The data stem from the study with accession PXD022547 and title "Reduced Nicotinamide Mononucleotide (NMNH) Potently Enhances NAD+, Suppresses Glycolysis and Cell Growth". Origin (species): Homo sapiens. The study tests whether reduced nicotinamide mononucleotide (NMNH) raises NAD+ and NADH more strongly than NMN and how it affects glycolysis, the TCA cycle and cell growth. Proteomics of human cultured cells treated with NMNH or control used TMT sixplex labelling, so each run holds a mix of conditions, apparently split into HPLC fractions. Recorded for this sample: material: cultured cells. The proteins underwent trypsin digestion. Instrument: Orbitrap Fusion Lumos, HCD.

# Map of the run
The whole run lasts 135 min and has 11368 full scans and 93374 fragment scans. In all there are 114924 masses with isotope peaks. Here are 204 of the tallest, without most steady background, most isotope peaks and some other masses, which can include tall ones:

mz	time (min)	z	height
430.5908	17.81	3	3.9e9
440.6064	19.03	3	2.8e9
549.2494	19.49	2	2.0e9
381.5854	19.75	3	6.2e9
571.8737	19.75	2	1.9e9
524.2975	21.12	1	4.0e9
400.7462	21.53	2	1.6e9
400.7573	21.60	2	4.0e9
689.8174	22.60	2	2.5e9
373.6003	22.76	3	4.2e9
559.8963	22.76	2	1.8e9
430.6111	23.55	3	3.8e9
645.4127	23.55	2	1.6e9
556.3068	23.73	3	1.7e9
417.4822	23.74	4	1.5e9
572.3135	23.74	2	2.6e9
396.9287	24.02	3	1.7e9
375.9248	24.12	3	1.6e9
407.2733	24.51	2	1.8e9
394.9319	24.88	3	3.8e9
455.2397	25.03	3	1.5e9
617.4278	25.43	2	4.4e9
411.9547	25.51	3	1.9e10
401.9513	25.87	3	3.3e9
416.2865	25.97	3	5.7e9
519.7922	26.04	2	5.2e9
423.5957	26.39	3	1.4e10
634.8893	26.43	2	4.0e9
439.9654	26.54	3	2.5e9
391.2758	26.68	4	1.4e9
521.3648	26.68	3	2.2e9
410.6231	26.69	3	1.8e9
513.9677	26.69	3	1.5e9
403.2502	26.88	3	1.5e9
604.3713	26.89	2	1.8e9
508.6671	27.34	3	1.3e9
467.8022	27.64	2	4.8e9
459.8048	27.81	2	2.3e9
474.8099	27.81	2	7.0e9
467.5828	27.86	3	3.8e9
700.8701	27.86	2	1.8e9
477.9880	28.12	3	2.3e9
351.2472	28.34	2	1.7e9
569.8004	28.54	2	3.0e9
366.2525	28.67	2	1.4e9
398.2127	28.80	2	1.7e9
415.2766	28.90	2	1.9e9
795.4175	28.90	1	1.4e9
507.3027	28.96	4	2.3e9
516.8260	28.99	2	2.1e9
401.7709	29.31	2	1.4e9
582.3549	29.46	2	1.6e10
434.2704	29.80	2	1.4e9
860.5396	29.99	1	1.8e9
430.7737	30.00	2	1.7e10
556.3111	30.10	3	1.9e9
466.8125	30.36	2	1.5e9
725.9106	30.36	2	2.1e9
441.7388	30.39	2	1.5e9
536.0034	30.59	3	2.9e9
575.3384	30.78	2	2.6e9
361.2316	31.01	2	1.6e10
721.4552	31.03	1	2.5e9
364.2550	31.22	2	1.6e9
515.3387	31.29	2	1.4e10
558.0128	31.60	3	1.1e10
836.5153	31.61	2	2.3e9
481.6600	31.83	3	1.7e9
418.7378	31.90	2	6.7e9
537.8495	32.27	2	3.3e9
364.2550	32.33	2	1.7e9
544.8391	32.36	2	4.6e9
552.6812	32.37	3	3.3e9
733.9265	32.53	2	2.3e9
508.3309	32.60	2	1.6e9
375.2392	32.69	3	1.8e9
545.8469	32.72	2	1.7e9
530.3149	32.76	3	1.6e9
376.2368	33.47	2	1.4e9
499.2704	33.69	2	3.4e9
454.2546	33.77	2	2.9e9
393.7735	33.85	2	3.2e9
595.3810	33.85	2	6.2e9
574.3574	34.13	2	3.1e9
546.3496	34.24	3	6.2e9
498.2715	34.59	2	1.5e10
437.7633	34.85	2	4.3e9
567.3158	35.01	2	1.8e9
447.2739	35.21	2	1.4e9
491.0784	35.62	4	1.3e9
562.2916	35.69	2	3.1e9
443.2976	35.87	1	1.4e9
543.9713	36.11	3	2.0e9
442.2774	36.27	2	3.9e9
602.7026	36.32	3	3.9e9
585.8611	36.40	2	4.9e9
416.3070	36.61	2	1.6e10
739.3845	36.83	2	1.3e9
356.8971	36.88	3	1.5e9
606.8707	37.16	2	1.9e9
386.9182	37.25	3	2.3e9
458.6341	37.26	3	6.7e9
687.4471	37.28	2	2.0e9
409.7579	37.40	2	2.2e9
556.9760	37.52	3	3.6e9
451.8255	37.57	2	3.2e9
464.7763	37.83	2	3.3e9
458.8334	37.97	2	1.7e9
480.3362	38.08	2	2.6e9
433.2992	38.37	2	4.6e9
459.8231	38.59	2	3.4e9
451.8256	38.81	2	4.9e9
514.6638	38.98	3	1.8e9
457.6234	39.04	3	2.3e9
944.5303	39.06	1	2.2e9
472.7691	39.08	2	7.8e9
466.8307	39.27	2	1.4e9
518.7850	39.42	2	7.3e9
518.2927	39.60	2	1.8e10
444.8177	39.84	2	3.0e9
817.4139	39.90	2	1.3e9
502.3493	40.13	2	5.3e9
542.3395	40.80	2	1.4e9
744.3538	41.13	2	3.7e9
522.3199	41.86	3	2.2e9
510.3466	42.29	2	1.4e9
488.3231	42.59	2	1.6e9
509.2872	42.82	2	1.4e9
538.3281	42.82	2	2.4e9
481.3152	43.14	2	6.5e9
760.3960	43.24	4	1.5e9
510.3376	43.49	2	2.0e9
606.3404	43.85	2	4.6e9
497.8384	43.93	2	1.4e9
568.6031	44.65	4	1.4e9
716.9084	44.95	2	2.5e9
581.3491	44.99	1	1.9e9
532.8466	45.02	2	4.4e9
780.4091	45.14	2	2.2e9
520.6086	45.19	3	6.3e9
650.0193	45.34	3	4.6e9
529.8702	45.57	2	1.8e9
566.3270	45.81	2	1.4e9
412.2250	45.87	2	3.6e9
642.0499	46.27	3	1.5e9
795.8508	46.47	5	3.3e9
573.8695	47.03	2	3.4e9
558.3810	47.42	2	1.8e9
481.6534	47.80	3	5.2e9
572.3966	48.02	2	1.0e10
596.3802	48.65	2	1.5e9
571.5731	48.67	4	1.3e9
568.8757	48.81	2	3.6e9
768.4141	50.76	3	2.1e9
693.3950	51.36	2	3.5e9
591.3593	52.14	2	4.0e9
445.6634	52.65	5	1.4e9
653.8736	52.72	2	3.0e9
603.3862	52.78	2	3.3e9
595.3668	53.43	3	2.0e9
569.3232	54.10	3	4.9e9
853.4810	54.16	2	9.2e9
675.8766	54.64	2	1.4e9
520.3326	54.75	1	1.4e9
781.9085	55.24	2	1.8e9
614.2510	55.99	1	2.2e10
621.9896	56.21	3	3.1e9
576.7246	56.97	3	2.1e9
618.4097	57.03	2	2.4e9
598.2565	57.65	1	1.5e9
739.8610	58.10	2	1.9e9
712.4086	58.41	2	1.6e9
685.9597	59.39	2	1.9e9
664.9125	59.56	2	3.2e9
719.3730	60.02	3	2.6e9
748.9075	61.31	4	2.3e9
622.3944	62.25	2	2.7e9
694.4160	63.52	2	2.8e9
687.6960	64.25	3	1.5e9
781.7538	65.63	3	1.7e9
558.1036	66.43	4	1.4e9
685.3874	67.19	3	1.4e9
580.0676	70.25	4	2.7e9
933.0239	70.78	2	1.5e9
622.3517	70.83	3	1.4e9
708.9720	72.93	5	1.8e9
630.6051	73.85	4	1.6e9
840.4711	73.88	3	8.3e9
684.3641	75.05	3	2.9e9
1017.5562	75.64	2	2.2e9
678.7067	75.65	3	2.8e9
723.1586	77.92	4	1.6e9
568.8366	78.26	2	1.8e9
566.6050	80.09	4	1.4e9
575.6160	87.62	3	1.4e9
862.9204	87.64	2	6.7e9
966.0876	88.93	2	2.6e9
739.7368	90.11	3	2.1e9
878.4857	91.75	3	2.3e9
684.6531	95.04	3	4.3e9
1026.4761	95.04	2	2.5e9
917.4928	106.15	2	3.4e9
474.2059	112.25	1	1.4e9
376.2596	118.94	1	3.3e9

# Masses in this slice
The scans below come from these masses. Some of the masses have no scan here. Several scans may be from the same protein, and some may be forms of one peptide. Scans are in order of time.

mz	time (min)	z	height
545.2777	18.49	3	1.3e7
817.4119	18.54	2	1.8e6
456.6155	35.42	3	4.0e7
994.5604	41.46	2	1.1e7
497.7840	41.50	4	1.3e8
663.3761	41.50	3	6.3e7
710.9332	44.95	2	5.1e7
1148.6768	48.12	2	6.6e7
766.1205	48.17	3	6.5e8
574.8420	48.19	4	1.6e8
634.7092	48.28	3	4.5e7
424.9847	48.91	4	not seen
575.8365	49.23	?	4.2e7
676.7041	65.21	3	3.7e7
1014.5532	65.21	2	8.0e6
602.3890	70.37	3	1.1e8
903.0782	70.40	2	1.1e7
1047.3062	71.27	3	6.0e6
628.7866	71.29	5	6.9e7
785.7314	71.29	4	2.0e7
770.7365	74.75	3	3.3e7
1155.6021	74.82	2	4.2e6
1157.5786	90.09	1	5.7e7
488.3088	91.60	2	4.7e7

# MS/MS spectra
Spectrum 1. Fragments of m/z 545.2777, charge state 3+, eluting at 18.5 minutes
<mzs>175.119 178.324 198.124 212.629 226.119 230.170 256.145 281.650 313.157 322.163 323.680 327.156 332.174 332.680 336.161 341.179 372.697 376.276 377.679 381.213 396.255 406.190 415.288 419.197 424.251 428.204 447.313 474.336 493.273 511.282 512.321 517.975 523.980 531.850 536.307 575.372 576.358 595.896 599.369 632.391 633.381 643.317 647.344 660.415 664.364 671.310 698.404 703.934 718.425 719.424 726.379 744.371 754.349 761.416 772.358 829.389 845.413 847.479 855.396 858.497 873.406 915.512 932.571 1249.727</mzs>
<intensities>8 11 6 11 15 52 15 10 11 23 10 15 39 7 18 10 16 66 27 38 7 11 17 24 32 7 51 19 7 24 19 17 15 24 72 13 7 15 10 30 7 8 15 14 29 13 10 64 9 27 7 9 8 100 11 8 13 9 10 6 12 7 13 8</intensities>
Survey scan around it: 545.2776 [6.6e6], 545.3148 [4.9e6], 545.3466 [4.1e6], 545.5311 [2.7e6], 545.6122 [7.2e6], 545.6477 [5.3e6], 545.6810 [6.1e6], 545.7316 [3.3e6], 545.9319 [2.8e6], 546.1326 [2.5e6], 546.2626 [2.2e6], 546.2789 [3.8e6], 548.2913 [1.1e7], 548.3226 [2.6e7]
Suggested sequence: [TMT6plex]-GHSC[Carbamidomethyl]TTPQC[Carbamidomethyl]K[TMT6plex] (firm)
Source protein: Cell division cycle protein 27 homolog (CDC27, P30260)
Fragment matches:
| m/z | ion |
|---|---|
| 198.12 | PQ-CO internal |
| 212.63 | b2++ |
| 226.12 | PQ internal |
| 230.17 | intact tag |
| 256.15 | b3++ |
| 327.16 | b4-H2O++ |
| 336.16 | b4++ |
| 372.70 | y4-NH3++ |
| 376.28 | y1 |
| 377.68 | b5-H2O++ |
| 381.21 | y4++ |
| 396.26 | a2 |
| 424.25 | b2 |
| 428.20 | b6-H2O++ |
| 493.27 | b3-H2O |
| 511.28 | b3 |
| 536.31 | y2 |
| 643.32 | a4 |
| 647.34 | y3-NH3 |
| 664.36 | y3 |
| 671.31 | b4 |
| 754.35 | b5-H2O |
| 761.42 | y4 |
| 772.36 | b5 |
| 845.41 | a6 |
| 855.40 | b6-H2O |
| 873.41 | b6 |

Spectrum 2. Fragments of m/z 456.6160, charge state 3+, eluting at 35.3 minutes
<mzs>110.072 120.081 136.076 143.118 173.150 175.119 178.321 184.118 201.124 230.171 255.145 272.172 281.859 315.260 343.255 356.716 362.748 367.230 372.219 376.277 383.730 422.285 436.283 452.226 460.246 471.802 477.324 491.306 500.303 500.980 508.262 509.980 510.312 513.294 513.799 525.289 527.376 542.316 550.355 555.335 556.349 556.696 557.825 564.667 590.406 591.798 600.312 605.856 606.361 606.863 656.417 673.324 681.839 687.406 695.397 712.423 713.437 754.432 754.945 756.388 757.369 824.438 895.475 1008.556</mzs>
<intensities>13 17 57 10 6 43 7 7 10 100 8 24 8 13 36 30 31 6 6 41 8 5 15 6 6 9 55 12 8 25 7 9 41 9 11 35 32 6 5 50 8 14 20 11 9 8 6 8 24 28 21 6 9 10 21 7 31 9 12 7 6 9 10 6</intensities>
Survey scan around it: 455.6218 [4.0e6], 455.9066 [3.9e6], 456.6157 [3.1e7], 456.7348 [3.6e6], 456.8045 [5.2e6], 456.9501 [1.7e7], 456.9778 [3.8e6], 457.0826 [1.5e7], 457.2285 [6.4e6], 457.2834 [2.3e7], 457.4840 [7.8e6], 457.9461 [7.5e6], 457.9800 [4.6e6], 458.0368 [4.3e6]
Suggested sequence: [TMT6plex]-LLAEGINRPR (firm)
Source protein: DNA topoisomerase 3-beta-1 (TOP3B, O95985)
Fragment matches:
| m/z | ion |
|---|---|
| 175.12 | y1 |
| 230.17 | intact tag |
| 255.15 | y2-NH3 |
| 272.17 | y2 |
| 315.26 | a1 |
| 343.26 | b1 |
| 356.72 | y6++ |
| 513.29 | y9++ |
| 513.80 | y9++ 13C |
| 525.29 | y4-NH3 |
| 527.38 | b3 |
| 542.32 | y4 |
| 656.42 | b4 |
| 695.40 | y6-NH3 |
| 712.42 | y6 |
| 713.44 | b5 |
| 824.44 | y7-NH3 |
| 895.48 | y8-NH3 |
| 1008.56 | y9-NH3 |

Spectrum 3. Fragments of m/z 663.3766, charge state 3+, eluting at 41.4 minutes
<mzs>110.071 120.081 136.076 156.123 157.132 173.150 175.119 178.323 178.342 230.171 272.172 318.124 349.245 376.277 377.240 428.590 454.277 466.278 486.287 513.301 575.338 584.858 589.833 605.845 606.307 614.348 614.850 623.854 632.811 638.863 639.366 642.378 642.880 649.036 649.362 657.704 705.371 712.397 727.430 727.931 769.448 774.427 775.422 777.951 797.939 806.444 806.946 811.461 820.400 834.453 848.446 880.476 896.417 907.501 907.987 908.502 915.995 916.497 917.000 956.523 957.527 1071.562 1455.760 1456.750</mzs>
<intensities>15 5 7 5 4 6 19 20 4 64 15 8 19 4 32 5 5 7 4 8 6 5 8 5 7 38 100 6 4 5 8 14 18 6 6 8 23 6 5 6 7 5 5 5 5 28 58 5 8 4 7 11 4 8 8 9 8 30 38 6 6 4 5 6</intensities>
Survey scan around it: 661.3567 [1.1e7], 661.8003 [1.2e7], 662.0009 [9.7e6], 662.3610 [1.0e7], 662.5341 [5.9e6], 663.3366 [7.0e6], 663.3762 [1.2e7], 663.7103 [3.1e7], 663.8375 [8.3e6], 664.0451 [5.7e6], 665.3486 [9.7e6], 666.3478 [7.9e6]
Suggested sequence: [TMT6plex]-FPTHVK[TMT6plex]DVATVC[Carbamidomethyl]R (firm)
Source protein: Methionine adenosyltransferase 2 subunit beta (MAT2B, Q9NZL9)
Fragment matches:
| m/z | ion |
|---|---|
| 110.07 | imm. H |
| 120.08 | imm. F |
| 175.12 | y1 |
| 230.17 | intact tag |
| 318.12 | y2-NH3 |
| 349.25 | a1 |
| 377.24 | b1 |
| 575.34 | b3 |
| 584.86 | b6++ |
| 606.31 | y5 |
| 638.86 | y9++ |
| 642.38 | b7++ |
| 642.88 | b7++ 13C |
| 657.70 | precursor-NH3+++ |
| 705.37 | y6 |
| 712.40 | b4 |
| 727.43 | b9++ |
| 727.93 | b9++ 13C |
| 769.45 | b10-NH3++ |
| 777.95 | b10++ |
| 797.94 | y12-NH3++ |
| 806.44 | y12++ |
| 811.46 | b5 |
| 820.40 | y7 |
| 907.50 | b12++ |

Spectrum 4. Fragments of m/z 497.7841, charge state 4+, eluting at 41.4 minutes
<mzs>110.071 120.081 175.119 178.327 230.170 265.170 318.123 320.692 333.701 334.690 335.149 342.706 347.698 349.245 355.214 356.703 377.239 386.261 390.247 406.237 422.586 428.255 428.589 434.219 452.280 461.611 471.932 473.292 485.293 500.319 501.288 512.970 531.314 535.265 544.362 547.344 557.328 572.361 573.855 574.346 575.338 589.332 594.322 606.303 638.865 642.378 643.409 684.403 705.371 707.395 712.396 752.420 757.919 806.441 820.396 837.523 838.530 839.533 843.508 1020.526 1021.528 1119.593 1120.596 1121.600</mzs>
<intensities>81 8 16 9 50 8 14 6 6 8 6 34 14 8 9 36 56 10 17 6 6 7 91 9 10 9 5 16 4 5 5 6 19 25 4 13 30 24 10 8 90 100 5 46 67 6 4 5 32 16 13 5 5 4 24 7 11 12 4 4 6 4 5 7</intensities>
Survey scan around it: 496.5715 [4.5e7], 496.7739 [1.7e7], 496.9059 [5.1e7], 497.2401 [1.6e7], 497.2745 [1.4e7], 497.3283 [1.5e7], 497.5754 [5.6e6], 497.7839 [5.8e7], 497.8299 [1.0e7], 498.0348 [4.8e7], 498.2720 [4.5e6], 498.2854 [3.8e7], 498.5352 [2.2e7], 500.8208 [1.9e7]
The same neutral mass as scan 3, at another charge and at about the same time. Shared peaks include that scan's b4, b7++, y1, y5, y6, y7, y9++ and y12++.
Suggested sequence: [TMT6plex]-FPTHVK[TMT6plex]DVATVC[Carbamidomethyl]R (firm)
Source protein: Methionine adenosyltransferase 2 subunit beta (MAT2B, Q9NZL9)
Fragment matches:
| m/z | ion |
|---|---|
| 110.07 | imm. H |
| 120.08 | imm. F |
| 175.12 | y1 |
| 230.17 | intact tag |
| 318.12 | y2-NH3 |
| 335.15 | y2 |
| 347.70 | b4-H2O++ |
| 349.25 | a1 |
| 356.70 | b4++ |
| 377.24 | b1 |
| 390.25 | b6+++ |
| 406.24 | b5++ |
| 428.59 | b7+++ |
| 434.22 | y3 |
| 461.61 | b8+++ |
| 471.93 | y10+++ |
| 473.29 | K[TMT6plex]D internal |
| 485.29 | b9+++ |
| 535.27 | y4 |
| 547.34 | a3 |
| 557.33 | b3-H2O |
| 572.36 | VK[TMT6plex]D internal |
| 575.34 | b3 |
| 589.33 | y8++ |
| 606.30 | y5 |
| 638.87 | y9++ |
| 642.38 | b7++ |
| 684.40 | a4 |
| 705.37 | y6 |
| 707.40 | y10++ |
| 712.40 | b4 |
| 757.92 | y11++ |
| 806.44 | y12++ |
| 820.40 | y7 |

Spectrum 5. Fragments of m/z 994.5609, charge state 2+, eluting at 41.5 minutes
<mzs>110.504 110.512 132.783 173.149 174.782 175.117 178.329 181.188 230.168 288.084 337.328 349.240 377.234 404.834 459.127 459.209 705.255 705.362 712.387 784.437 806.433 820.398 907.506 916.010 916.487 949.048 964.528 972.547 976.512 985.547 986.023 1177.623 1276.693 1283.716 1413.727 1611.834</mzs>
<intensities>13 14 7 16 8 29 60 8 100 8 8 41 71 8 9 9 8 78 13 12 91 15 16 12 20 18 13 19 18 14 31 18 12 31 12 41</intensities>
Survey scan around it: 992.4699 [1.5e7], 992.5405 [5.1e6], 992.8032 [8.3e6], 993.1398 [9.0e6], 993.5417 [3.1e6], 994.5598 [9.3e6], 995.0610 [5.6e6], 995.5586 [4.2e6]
The same neutral mass as scan 4, at another charge and at about the same time. Shared peaks include that scan's b1, b4, y1, y6, y7 and y12++.
Suggested sequence: [TMT6plex]-FPTHVK[TMT6plex]DVATVC[Carbamidomethyl]R (good)
Source protein: Methionine adenosyltransferase 2 subunit beta (MAT2B, Q9NZL9)
Fragment matches:
| m/z | ion |
|---|---|
| 175.12 | y1 |
| 230.17 | intact tag |
| 349.24 | a1 |
| 377.23 | b1 |
| 705.36 | y6 |
| 712.39 | b4 |
| 806.43 | y12++ |
| 820.40 | y7 |
| 907.51 | b12++ |
| 985.55 | precursor-H2O++ |
| 986.02 | precursor-NH3++ |
| 1177.62 | y8 |
| 1276.69 | y9 |
| 1283.72 | b7 |
| 1611.83 | y12 |

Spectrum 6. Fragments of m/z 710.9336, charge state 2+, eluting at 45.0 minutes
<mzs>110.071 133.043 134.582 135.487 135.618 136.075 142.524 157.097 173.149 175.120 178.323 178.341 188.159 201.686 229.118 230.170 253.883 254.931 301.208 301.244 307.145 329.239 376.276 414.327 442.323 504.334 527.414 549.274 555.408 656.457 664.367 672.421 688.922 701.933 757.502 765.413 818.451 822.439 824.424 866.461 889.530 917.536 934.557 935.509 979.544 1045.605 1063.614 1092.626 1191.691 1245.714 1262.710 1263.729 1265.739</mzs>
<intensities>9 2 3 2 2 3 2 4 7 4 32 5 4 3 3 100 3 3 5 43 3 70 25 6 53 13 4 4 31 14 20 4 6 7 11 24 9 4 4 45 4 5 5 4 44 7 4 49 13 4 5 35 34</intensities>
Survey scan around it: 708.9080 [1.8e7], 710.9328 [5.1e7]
Suggested sequence: [TMT6plex]-VIM[Oxidation]SLQQK[TMT6plex] (good)
Source protein: Calpain-6 (CAPN6, Q9Y6Q1)
Fragment matches:
| m/z | ion |
|---|---|
| 230.17 | intact tag |
| 301.24 | a1 |
| 329.24 | b1 |
| 376.28 | y1 |
| 414.33 | a2 |
| 442.32 | b2 |
| 504.33 | y2 |
| 701.93 | precursor-H2O++ |
| 917.54 | b6 |
| 979.54 | y6 |
| 1092.63 | y7 |

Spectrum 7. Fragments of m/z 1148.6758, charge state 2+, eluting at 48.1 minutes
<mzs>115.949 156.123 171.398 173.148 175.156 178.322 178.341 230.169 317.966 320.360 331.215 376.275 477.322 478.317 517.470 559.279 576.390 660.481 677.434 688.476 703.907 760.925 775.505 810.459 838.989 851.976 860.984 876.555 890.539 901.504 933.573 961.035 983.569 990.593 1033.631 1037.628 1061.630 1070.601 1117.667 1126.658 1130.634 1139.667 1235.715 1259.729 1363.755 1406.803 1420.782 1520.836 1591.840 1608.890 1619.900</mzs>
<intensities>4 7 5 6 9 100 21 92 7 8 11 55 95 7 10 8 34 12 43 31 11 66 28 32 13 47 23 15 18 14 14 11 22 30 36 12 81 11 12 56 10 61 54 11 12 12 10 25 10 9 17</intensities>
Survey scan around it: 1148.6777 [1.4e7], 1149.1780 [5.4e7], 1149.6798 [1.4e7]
Suggested sequence: [TMT6plex]-TK[TMT6plex]STGGAPTFNVTVTK[TMT6plex] (firm)
Source protein: Profilin-1 (PFN1, P07737)
Fragment matches:
| m/z | ion |
|---|---|
| 230.17 | intact tag |
| 331.22 | b1 |
| 376.28 | y1 |
| 477.32 | y2 |
| 576.39 | y3 |
| 660.48 | a2 |
| 677.43 | y4 |
| 688.48 | b2 |
| 703.91 | b10++ |
| 760.93 | b11++ |
| 775.51 | b3 |
| 810.46 | b12++ |
| 851.98 | b13-H2O++ |
| 860.98 | b13++ |
| 876.56 | b4 |
| 890.54 | y6 |
| 901.50 | b14-H2O++ |
| 933.57 | b5 |
| 961.04 | b15++ |
| 983.57 | y15++ |
| 990.59 | b6 |
| 1033.63 | a7 |
| 1037.63 | y7 |
| 1061.63 | b7 |
| 1139.67 | precursor-H2O++ |
| 1235.72 | y9 |
| 1259.73 | b9 |
| 1363.76 | y11 |
| 1406.80 | b10 |
| 1420.78 | y12 |
| 1520.84 | b11 |
| 1591.84 | y14-NH3 |
| 1608.89 | y14 |
| 1619.90 | b12 |

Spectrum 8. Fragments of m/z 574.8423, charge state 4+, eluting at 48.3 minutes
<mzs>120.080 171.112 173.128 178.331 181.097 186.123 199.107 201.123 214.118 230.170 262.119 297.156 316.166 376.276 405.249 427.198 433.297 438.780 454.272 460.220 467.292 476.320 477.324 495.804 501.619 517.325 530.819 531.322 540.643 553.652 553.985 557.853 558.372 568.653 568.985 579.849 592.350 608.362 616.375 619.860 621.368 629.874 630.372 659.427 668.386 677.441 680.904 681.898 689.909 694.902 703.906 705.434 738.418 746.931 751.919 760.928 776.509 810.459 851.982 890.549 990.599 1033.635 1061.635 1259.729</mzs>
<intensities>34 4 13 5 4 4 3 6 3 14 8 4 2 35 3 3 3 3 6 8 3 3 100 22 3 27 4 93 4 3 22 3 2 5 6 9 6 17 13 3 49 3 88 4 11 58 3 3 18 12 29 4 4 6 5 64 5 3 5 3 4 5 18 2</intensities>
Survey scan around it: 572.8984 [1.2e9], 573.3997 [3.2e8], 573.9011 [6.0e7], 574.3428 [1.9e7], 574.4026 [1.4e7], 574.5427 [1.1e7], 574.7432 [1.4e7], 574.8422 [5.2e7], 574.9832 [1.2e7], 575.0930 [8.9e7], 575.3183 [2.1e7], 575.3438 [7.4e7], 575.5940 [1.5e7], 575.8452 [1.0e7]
The same neutral mass as scan 7, in a different charge state and at about the same time. The peaks in common include scan 7's b9, b10++, b11++, b12++, y1, y2, y4 and y6.
Suggested sequence: [TMT6plex]-TK[TMT6plex]STGGAPTFNVTVTK[TMT6plex] (firm)
Source protein: Profilin-1 (PFN1, P07737)
Fragment matches:
| m/z | ion |
|---|---|
| 120.08 | imm. F |
| 171.11 | PT-CO internal |
| 173.13 | VT-CO internal |
| 181.10 | PT-H2O internal |
| 186.12 | NV-CO internal |
| 199.11 | PT internal |
| 201.12 | VT internal |
| 214.12 | NV internal |
| 230.17 | intact tag |
| 262.12 | FN internal |
| 376.28 | y1 |
| 438.78 | b4++ |
| 460.22 | PTFN internal |
| 467.29 | b5++ |
| 477.32 | y2 |
| 495.80 | b6++ |
| 531.32 | b7++ |
| 579.85 | b8++ |
| 621.37 | b9-H2O++ |
| 630.37 | b9++ |
| 659.43 | y4-H2O |
| 677.44 | y4 |
| 694.90 | b10-H2O++ |
| 703.91 | b10++ |
| 751.92 | b11-H2O++ |
| 760.93 | b11++ |
| 776.51 | y5 |
| 810.46 | b12++ |
| 851.98 | b13-H2O++ |
| 890.55 | y6 |
| 990.60 | b6 |
| 1033.64 | a7 |
| 1061.64 | b7 |
| 1259.73 | b9 |

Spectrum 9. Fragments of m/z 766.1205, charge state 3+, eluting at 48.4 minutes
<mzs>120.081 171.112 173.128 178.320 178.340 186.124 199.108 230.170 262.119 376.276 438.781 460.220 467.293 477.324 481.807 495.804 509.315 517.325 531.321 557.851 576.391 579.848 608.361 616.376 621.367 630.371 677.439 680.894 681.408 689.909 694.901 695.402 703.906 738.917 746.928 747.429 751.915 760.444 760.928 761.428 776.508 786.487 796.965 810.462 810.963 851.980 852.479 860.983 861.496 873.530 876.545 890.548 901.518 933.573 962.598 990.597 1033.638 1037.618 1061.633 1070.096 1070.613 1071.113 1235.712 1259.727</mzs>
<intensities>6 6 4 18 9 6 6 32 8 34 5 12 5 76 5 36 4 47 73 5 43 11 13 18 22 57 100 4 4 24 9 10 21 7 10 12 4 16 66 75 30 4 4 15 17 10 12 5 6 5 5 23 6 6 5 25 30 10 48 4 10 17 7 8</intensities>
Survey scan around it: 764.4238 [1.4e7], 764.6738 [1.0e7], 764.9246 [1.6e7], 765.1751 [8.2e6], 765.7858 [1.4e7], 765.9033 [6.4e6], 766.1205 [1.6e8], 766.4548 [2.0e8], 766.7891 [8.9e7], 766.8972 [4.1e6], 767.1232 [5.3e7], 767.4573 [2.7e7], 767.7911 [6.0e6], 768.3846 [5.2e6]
The same neutral mass as scan 8, at another charge and at about the same time. Shared peaks include scan 8's b10++, b11++, b12++, y1, y2, y4, y5 and y6.
Suggested sequence: [TMT6plex]-TK[TMT6plex]STGGAPTFNVTVTK[TMT6plex] (firm)
Source protein: Profilin-1 (PFN1, P07737)
Fragment matches:
| m/z | ion |
|---|---|
| 120.08 | imm. F |
| 171.11 | PT-CO internal |
| 199.11 | PT internal |
| 230.17 | intact tag |
| 262.12 | FN internal |
| 376.28 | y1 |
| 438.78 | b4++ |
| 460.22 | PTFN internal |
| 467.29 | b5++ |
| 477.32 | y2 |
| 495.80 | b6++ |
| 531.32 | b7++ |
| 576.39 | y3 |
| 579.85 | b8++ |
| 621.37 | b9-H2O++ |
| 630.37 | b9++ |
| 677.44 | y4 |
| 694.90 | b10-H2O++ |
| 695.40 | b10-H2O++ 13C |
| 703.91 | b10++ |
| 751.92 | b11-H2O++ |
| 760.44 | precursor-NH3+++ |
| 760.93 | b11++ |
| 761.43 | y13++ |
| 776.51 | y5 |
| 810.46 | b12++ |
| 810.96 | b12++ 13C |
| 851.98 | b13-H2O++ |
| 852.48 | b13-NH3++ |
| 860.98 | b13++ |
| 873.53 | y6-NH3 |
| 890.55 | y6 |
| 901.52 | b14-H2O++ |
| 933.57 | b5 |
| 962.60 | a6 |
| 990.60 | b6 |
| 1033.64 | a7 |
| 1037.62 | y7 |
| 1061.63 | b7 |
| 1235.71 | y9 |
| 1259.73 | b9 |

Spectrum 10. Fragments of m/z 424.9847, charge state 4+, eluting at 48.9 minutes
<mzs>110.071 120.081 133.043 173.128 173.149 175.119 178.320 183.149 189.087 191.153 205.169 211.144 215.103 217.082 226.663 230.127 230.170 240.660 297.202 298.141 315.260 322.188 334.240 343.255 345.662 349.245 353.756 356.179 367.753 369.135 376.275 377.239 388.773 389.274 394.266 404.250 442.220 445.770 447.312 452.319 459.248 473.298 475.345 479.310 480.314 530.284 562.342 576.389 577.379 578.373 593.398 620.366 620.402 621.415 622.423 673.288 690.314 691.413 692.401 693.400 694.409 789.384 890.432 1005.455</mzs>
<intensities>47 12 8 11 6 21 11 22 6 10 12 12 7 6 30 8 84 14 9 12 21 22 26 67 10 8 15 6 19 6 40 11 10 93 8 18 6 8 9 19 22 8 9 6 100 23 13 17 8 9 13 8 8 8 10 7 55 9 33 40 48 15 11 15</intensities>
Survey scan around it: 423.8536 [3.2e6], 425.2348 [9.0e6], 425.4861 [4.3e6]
Suggested sequence: [TMT6plex]-LHIVDTVC[Carbamidomethyl]AHFR (firm)
Source protein: Chloride intracellular channel protein 3 (CLIC3, O95833)
Fragment matches:
| m/z | ion |
|---|---|
| 110.07 | imm. H |
| 120.08 | imm. F |
| 133.04 | imm. C(cam) |
| 175.12 | y1 |
| 189.09 | DT-CO internal |
| 215.10 | VD internal |
| 217.08 | DT internal |
| 230.13 | y3++ |
| 230.17 | intact tag |
| 240.66 | b2++ |
| 297.20 | b3++ |
| 315.26 | a1 |
| 322.19 | y2 |
| 343.26 | b1 |
| 345.66 | y5++ |
| 369.14 | C[Carbamidomethyl]AH internal |
| 404.25 | b5++ |
| 442.22 | y3-NH3 |
| 445.77 | b6-H2O++ |
| 452.32 | a2 |
| 459.25 | y3 |
| 480.31 | b2 |
| 530.28 | y4 |
| 593.40 | b3 |
| 673.29 | y5-NH3 |
| 690.31 | y5 |
| 789.38 | y6 |
| 890.43 | y7 |
| 1005.46 | y8 |

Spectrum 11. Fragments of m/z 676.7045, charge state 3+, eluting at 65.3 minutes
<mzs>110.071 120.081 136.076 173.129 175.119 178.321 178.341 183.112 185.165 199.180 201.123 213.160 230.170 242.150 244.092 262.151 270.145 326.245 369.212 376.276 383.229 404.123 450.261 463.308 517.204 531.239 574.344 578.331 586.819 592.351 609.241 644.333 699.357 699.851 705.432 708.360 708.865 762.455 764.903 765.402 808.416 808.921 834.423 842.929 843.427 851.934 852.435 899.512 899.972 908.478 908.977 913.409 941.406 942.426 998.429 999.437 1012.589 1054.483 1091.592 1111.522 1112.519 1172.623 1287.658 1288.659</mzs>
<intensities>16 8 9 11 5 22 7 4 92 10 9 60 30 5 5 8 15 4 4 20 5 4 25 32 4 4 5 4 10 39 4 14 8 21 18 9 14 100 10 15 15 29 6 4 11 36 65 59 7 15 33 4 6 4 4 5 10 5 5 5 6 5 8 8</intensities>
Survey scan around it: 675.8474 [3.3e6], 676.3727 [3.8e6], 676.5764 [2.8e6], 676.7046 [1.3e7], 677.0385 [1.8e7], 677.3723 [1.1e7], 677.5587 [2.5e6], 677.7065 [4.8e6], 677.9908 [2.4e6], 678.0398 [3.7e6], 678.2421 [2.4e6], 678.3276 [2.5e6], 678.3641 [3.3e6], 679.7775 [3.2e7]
Suggested sequence: VLISSLQDC[Carbamidomethyl]LHGIESK[TMT6plex] (firm)
Source protein: Cleavage and polyadenylation specificity factor subunit 6 (CPSF6, Q16630)
Fragment matches:
| m/z | ion |
|---|---|
| 110.07 | imm. H |
| 173.13 | IS-CO internal |
| 183.11 | IS-H2O internal |
| 185.17 | a2 |
| 201.12 | IS internal |
| 213.16 | b2 |
| 230.17 | intact tag |
| 242.15 | LQ internal |
| 244.09 | QD internal |
| 326.25 | b3 |
| 376.28 | y1 |
| 404.12 | QDC[Carbamidomethyl] internal |
| 450.26 | y6++ |
| 463.31 | y2 |
| 517.20 | LQDC[Carbamidomethyl] internal |
| 574.34 | y3-H2O |
| 586.82 | y8++ |
| 592.35 | y3 |
| 644.33 | y9++ |
| 699.36 | y10-H2O++ |
| 699.85 | y10-NH3++ |
| 705.43 | y4 |
| 708.36 | y10++ |
| 708.87 | y10++ 13C |
| 762.46 | y5 |
| 764.90 | y11++ |
| 765.40 | y11++ 13C |
| 808.42 | y12++ |
| 808.92 | y12++ 13C |
| 842.93 | y13-H2O++ |
| 843.43 | y13-NH3++ |
| 851.93 | y13++ |
| 852.44 | y13++ 13C |
| 899.51 | y6 |
| 899.97 | y14-NH3++ |
| 908.48 | y14++ |
| 1012.59 | y7 |
| 1172.62 | y8 |
| 1287.66 | y9 |
| 1288.66 | y9 13C |

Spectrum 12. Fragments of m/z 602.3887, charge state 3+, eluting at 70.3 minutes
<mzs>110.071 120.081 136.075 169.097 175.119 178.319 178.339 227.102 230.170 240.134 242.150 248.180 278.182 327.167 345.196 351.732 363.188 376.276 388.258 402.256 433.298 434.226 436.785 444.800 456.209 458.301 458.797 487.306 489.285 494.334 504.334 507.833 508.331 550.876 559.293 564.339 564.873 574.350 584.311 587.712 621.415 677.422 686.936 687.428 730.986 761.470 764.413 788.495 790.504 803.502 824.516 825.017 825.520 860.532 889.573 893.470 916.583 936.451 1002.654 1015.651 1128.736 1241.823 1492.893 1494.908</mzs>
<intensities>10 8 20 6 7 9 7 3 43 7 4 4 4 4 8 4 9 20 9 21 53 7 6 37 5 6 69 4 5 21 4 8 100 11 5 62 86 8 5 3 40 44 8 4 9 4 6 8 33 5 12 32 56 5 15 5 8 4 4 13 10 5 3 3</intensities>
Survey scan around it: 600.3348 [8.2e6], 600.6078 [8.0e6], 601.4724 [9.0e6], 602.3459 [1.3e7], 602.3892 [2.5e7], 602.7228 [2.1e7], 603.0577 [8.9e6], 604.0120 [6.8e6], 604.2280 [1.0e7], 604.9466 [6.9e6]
Suggested sequence: [TMT6plex]-DK[TMT6plex]TLVLLMGK[TMT6plex] (firm)
Source protein: Profilin-1 (PFN1, P07737)
Fragment matches:
| m/z | ion |
|---|---|
| 230.17 | intact tag |
| 345.20 | b1 |
| 351.73 | b2++ |
| 376.28 | y1 |
| 402.26 | b3++ |
| 433.30 | y2 |
| 458.80 | b4++ |
| 508.33 | b5++ |
| 564.34 | y3 |
| 564.87 | b6++ |
| 621.42 | b7++ |
| 677.42 | y4 |
| 686.94 | b8++ |
| 730.99 | y9++ |
| 790.50 | y5 |
| 803.50 | b3 |
| 889.57 | y6 |
| 916.58 | b4 |
| 1002.65 | y7 |
| 1015.65 | b5 |
| 1128.74 | b6 |
| 1241.82 | b7 |

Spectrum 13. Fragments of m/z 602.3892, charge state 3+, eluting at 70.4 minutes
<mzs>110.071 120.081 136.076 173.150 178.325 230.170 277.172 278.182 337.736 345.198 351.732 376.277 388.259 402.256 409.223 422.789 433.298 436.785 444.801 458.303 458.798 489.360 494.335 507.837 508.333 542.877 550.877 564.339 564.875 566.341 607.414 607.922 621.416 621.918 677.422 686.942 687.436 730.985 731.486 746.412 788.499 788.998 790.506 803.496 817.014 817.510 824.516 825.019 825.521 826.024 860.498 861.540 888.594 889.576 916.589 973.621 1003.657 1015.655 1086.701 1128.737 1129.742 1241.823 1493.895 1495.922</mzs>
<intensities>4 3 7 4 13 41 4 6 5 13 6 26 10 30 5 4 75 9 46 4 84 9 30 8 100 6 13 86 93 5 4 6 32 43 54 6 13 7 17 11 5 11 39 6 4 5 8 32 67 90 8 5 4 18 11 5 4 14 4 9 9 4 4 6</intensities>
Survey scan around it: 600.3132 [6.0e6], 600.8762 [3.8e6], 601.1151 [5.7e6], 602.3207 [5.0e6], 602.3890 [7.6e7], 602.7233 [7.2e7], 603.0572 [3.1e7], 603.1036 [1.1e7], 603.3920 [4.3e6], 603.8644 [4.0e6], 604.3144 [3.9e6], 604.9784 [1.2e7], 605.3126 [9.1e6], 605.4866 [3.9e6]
The same precursor as scan 12 and at about the same time. Shared peaks include that scan's b8++, y1, y2, y3, y4, y5, y6 and y9++.
Suggested sequence: [TMT6plex]-DK[TMT6plex]TLVLLMGK[TMT6plex] (firm)
Source protein: Profilin-1 (PFN1, P07737)
Fragment matches:
| m/z | ion |
|---|---|
| 230.17 | intact tag |
| 345.20 | b1 |
| 351.73 | b2++ |
| 376.28 | y1 |
| 402.26 | b3++ |
| 433.30 | y2 |
| 458.80 | b4++ |
| 508.33 | b5++ |
| 564.34 | y3 |
| 564.88 | b6++ |
| 621.42 | b7++ |
| 621.92 | b7++ 13C |
| 677.42 | y4 |
| 686.94 | b8++ |
| 730.99 | y9++ |
| 790.51 | y5 |
| 888.59 | a4 |
| 889.58 | y6 |
| 916.59 | b4 |
| 1015.66 | b5 |
| 1128.74 | b6 |
| 1129.74 | b6 13C |
| 1241.82 | b7 |

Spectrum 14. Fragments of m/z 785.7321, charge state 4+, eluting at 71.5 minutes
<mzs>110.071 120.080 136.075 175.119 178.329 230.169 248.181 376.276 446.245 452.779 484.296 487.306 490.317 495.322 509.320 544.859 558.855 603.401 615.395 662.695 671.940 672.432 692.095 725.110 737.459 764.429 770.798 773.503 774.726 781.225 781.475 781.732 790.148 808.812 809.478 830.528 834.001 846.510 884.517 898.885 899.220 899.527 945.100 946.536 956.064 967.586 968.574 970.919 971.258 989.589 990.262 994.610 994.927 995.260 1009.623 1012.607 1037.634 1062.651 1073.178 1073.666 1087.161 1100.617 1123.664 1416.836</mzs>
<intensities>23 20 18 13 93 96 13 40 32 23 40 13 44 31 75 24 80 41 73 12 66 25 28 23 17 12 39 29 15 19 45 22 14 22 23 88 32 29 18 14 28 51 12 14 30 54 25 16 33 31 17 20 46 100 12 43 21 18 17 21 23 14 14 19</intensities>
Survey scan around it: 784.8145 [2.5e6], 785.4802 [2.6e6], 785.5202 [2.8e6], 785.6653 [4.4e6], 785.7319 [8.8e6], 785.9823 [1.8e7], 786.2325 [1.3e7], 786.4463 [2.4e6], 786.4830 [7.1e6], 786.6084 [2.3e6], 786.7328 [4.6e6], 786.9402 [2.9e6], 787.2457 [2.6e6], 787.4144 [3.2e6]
Suggested sequence: [TMT6plex]-TDK[TMT6plex]TLVLLMGK[TMT6plex]EGVHGGLINK[TMT6plex] (firm)
Source protein: Profilin-1 (PFN1, P07737)
Fragment matches:
| m/z | ion |
|---|---|
| 110.07 | imm. H |
| 230.17 | intact tag |
| 376.28 | y1 |
| 446.25 | b2 |
| 452.78 | b4++ |
| 484.30 | y7++ |
| 487.31 | K[TMT6plex]E internal |
| 490.32 | y2 |
| 509.32 | b5++ |
| 558.86 | b6++ |
| 603.40 | y3 |
| 615.40 | b7++ |
| 671.94 | b8++ |
| 692.10 | b13+++ |
| 725.11 | b14+++ |
| 737.46 | b9++ |
| 770.80 | b15+++ |
| 773.50 | y5 |
| 781.23 | precursor-H2O++++ |
| 781.48 | precursor-NH3++++ |
| 781.73 | precursor-NH3++++ 13C |
| 808.81 | b17+++ |
| 830.53 | y6 |
| 834.00 | y12++ |
| 846.51 | b18+++ |
| 898.89 | y19+++ |
| 899.22 | y19+++ 13C |
| 899.53 | y13++ |
| 956.06 | y14++ |
| 967.59 | y7 |
| 1012.61 | y15++ |
| 1037.63 | b13++ |
| 1087.16 | b14++ |
| 1123.66 | y9 |

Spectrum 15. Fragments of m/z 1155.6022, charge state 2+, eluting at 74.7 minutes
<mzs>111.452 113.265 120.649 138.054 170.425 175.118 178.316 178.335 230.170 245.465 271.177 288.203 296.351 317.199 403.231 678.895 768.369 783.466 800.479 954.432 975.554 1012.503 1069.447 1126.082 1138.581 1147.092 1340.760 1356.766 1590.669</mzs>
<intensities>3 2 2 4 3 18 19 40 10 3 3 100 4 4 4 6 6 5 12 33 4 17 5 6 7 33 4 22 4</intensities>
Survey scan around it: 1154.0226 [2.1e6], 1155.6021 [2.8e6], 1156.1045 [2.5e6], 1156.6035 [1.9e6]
Suggested sequence: [TMT6plex]-SVIRDSLLQDGEFSMDLR (good)
Source protein: Profilin-1 (PFN1, P07737)
Fragment matches:
| m/z | ion |
|---|---|
| 175.12 | y1 |
| 230.17 | intact tag |
| 271.18 | y2-NH3 |
| 288.20 | y2 |
| 317.20 | b1 |
| 403.23 | y3 |
| 678.90 | b10++ |
| 768.37 | y6 |
| 800.48 | b5 |
| 954.43 | y8 |
| 1069.45 | y9 |
| 1147.09 | precursor-NH3++ |
| 1356.77 | b10 |

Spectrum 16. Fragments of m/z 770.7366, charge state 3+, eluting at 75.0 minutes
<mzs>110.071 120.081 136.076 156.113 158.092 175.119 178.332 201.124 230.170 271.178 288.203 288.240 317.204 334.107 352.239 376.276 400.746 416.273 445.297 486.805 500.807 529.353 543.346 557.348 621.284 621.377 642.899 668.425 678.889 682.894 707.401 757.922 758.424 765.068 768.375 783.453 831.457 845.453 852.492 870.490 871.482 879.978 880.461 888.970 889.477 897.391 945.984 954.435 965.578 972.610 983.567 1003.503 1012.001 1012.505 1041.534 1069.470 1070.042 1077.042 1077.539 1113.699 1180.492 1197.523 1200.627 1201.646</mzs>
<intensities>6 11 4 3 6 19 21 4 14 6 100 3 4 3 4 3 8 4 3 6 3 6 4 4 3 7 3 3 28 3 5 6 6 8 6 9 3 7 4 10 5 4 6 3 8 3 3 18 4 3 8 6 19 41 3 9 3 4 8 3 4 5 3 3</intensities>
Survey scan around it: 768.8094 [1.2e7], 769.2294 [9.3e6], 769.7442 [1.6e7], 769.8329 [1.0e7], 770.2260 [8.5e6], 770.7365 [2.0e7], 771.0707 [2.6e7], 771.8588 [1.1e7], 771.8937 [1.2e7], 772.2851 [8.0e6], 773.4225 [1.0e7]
Same neutral mass as scan 15, in a different charge state and at about the same time. The peaks in common include that scan's b1, b10++, y1, y2, y6, y8 and y9.
Suggested sequence: [TMT6plex]-SVIRDSLLQDGEFSMDLR (firm)
Source protein: Profilin-1 (PFN1, P07737)
Fragment matches:
| m/z | ion |
|---|---|
| 120.08 | imm. F |
| 158.09 | y1-NH3 |
| 175.12 | y1 |
| 201.12 | SL internal |
| 230.17 | intact tag |
| 271.18 | y2-NH3 |
| 288.20 | y2 |
| 317.20 | b1 |
| 334.11 | SMD internal |
| 400.75 | b5++ |
| 416.27 | b2 |
| 500.81 | b7++ |
| 529.35 | b3 |
| 557.35 | b8++ |
| 621.38 | b9++ |
| 668.43 | b4-NH3 |
| 678.89 | b10++ |
| 707.40 | b11++ |
| 765.07 | precursor-NH3+++ |
| 768.38 | y6 |
| 783.45 | b5-NH3 |
| 845.45 | b13++ |
| 870.49 | b6-NH3 |
| 879.98 | b14-H2O++ |
| 880.46 | b14-NH3++ |
| 888.97 | b14++ |
| 945.98 | b15-NH3++ |
| 954.44 | y8 |
| 983.57 | b7-NH3 |
| 1003.50 | b16-NH3++ |
| 1012.00 | b16++ |
| 1012.51 | b16++ 13C |
| 1069.47 | y9 |
| 1113.70 | b8 |
| 1180.49 | y10-NH3 |
| 1197.52 | y10 |

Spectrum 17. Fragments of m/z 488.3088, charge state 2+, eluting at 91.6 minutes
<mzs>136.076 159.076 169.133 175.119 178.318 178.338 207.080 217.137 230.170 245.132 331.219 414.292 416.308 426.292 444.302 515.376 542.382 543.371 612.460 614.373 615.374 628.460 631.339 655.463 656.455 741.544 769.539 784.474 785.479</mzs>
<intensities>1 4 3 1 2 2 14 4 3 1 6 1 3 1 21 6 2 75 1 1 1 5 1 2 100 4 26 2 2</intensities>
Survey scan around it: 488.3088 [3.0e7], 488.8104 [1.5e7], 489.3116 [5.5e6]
Suggested sequence: [TMT6plex]-TLVLLMG (good)
Source protein: Profilin-1 (PFN1, P07737)
Fragment matches:
| m/z | ion |
|---|---|
| 207.08 | y2 |
| 217.14 | LM-CO internal |
| 230.17 | intact tag |
| 245.13 | LM internal |
| 331.22 | b1 |
| 416.31 | a2 |
| 426.29 | b2-H2O |
| 444.30 | b2 |
| 515.38 | a3 |
| 543.37 | b3 |
| 628.46 | a4 |
| 656.46 | b4 |
| 741.54 | a5 |
| 769.54 | b5 |

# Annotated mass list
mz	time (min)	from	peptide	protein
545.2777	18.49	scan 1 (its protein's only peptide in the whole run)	[TMT6plex]-GHSC[Carbamidomethyl]TTPQC[Carbamidomethyl]K[TMT6plex]	CDC27 (rests on one peptide)
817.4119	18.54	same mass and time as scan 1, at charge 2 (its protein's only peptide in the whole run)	[TMT6plex]-GHSC[Carbamidomethyl]TTPQC[Carbamidomethyl]K[TMT6plex]	CDC27 (rests on one peptide)
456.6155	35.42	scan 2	[TMT6plex]-LLAEGINRPR	TOP3B
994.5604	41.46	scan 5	[TMT6plex]-FPTHVK[TMT6plex]DVATVC[Carbamidomethyl]R	MAT2B
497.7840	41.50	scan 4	[TMT6plex]-FPTHVK[TMT6plex]DVATVC[Carbamidomethyl]R	MAT2B
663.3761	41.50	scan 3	[TMT6plex]-FPTHVK[TMT6plex]DVATVC[Carbamidomethyl]R	MAT2B
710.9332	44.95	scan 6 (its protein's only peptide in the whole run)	[TMT6plex]-VIM[Oxidation]SLQQK[TMT6plex]	CAPN6 (rests on one peptide)
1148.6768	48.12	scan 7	[TMT6plex]-TK[TMT6plex]STGGAPTFNVTVTK[TMT6plex]	PFN1
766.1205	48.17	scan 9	[TMT6plex]-TK[TMT6plex]STGGAPTFNVTVTK[TMT6plex]	PFN1
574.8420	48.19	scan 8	[TMT6plex]-TK[TMT6plex]STGGAPTFNVTVTK[TMT6plex]	PFN1
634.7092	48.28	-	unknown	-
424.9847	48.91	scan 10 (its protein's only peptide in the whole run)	[TMT6plex]-LHIVDTVC[Carbamidomethyl]AHFR	CLIC3 (rests on one peptide)
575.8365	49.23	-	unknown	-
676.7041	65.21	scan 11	VLISSLQDC[Carbamidomethyl]LHGIESK[TMT6plex]	CPSF6
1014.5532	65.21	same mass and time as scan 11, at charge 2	VLISSLQDC[Carbamidomethyl]LHGIESK[TMT6plex]	CPSF6
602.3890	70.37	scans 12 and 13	[TMT6plex]-DK[TMT6plex]TLVLLMGK[TMT6plex]	PFN1
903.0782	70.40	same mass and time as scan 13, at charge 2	[TMT6plex]-DK[TMT6plex]TLVLLMGK[TMT6plex]	PFN1
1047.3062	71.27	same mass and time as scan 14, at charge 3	[TMT6plex]-TDK[TMT6plex]TLVLLMGK[TMT6plex]EGVHGGLINK[TMT6plex]	PFN1
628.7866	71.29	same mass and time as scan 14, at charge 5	[TMT6plex]-TDK[TMT6plex]TLVLLMGK[TMT6plex]EGVHGGLINK[TMT6plex]	PFN1
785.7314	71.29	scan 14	[TMT6plex]-TDK[TMT6plex]TLVLLMGK[TMT6plex]EGVHGGLINK[TMT6plex]	PFN1
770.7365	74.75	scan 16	[TMT6plex]-SVIRDSLLQDGEFSMDLR	PFN1
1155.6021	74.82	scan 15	[TMT6plex]-SVIRDSLLQDGEFSMDLR	PFN1
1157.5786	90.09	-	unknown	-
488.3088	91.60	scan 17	[TMT6plex]-TLVLLMG	PFN1

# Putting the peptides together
- Scans 7, 8, 9, 12, 13, 14, 15, 16 and 17: 5 peptides of Profilin-1 (PFN1, P07737). These scans cover residues 72-126 of its 140 residues.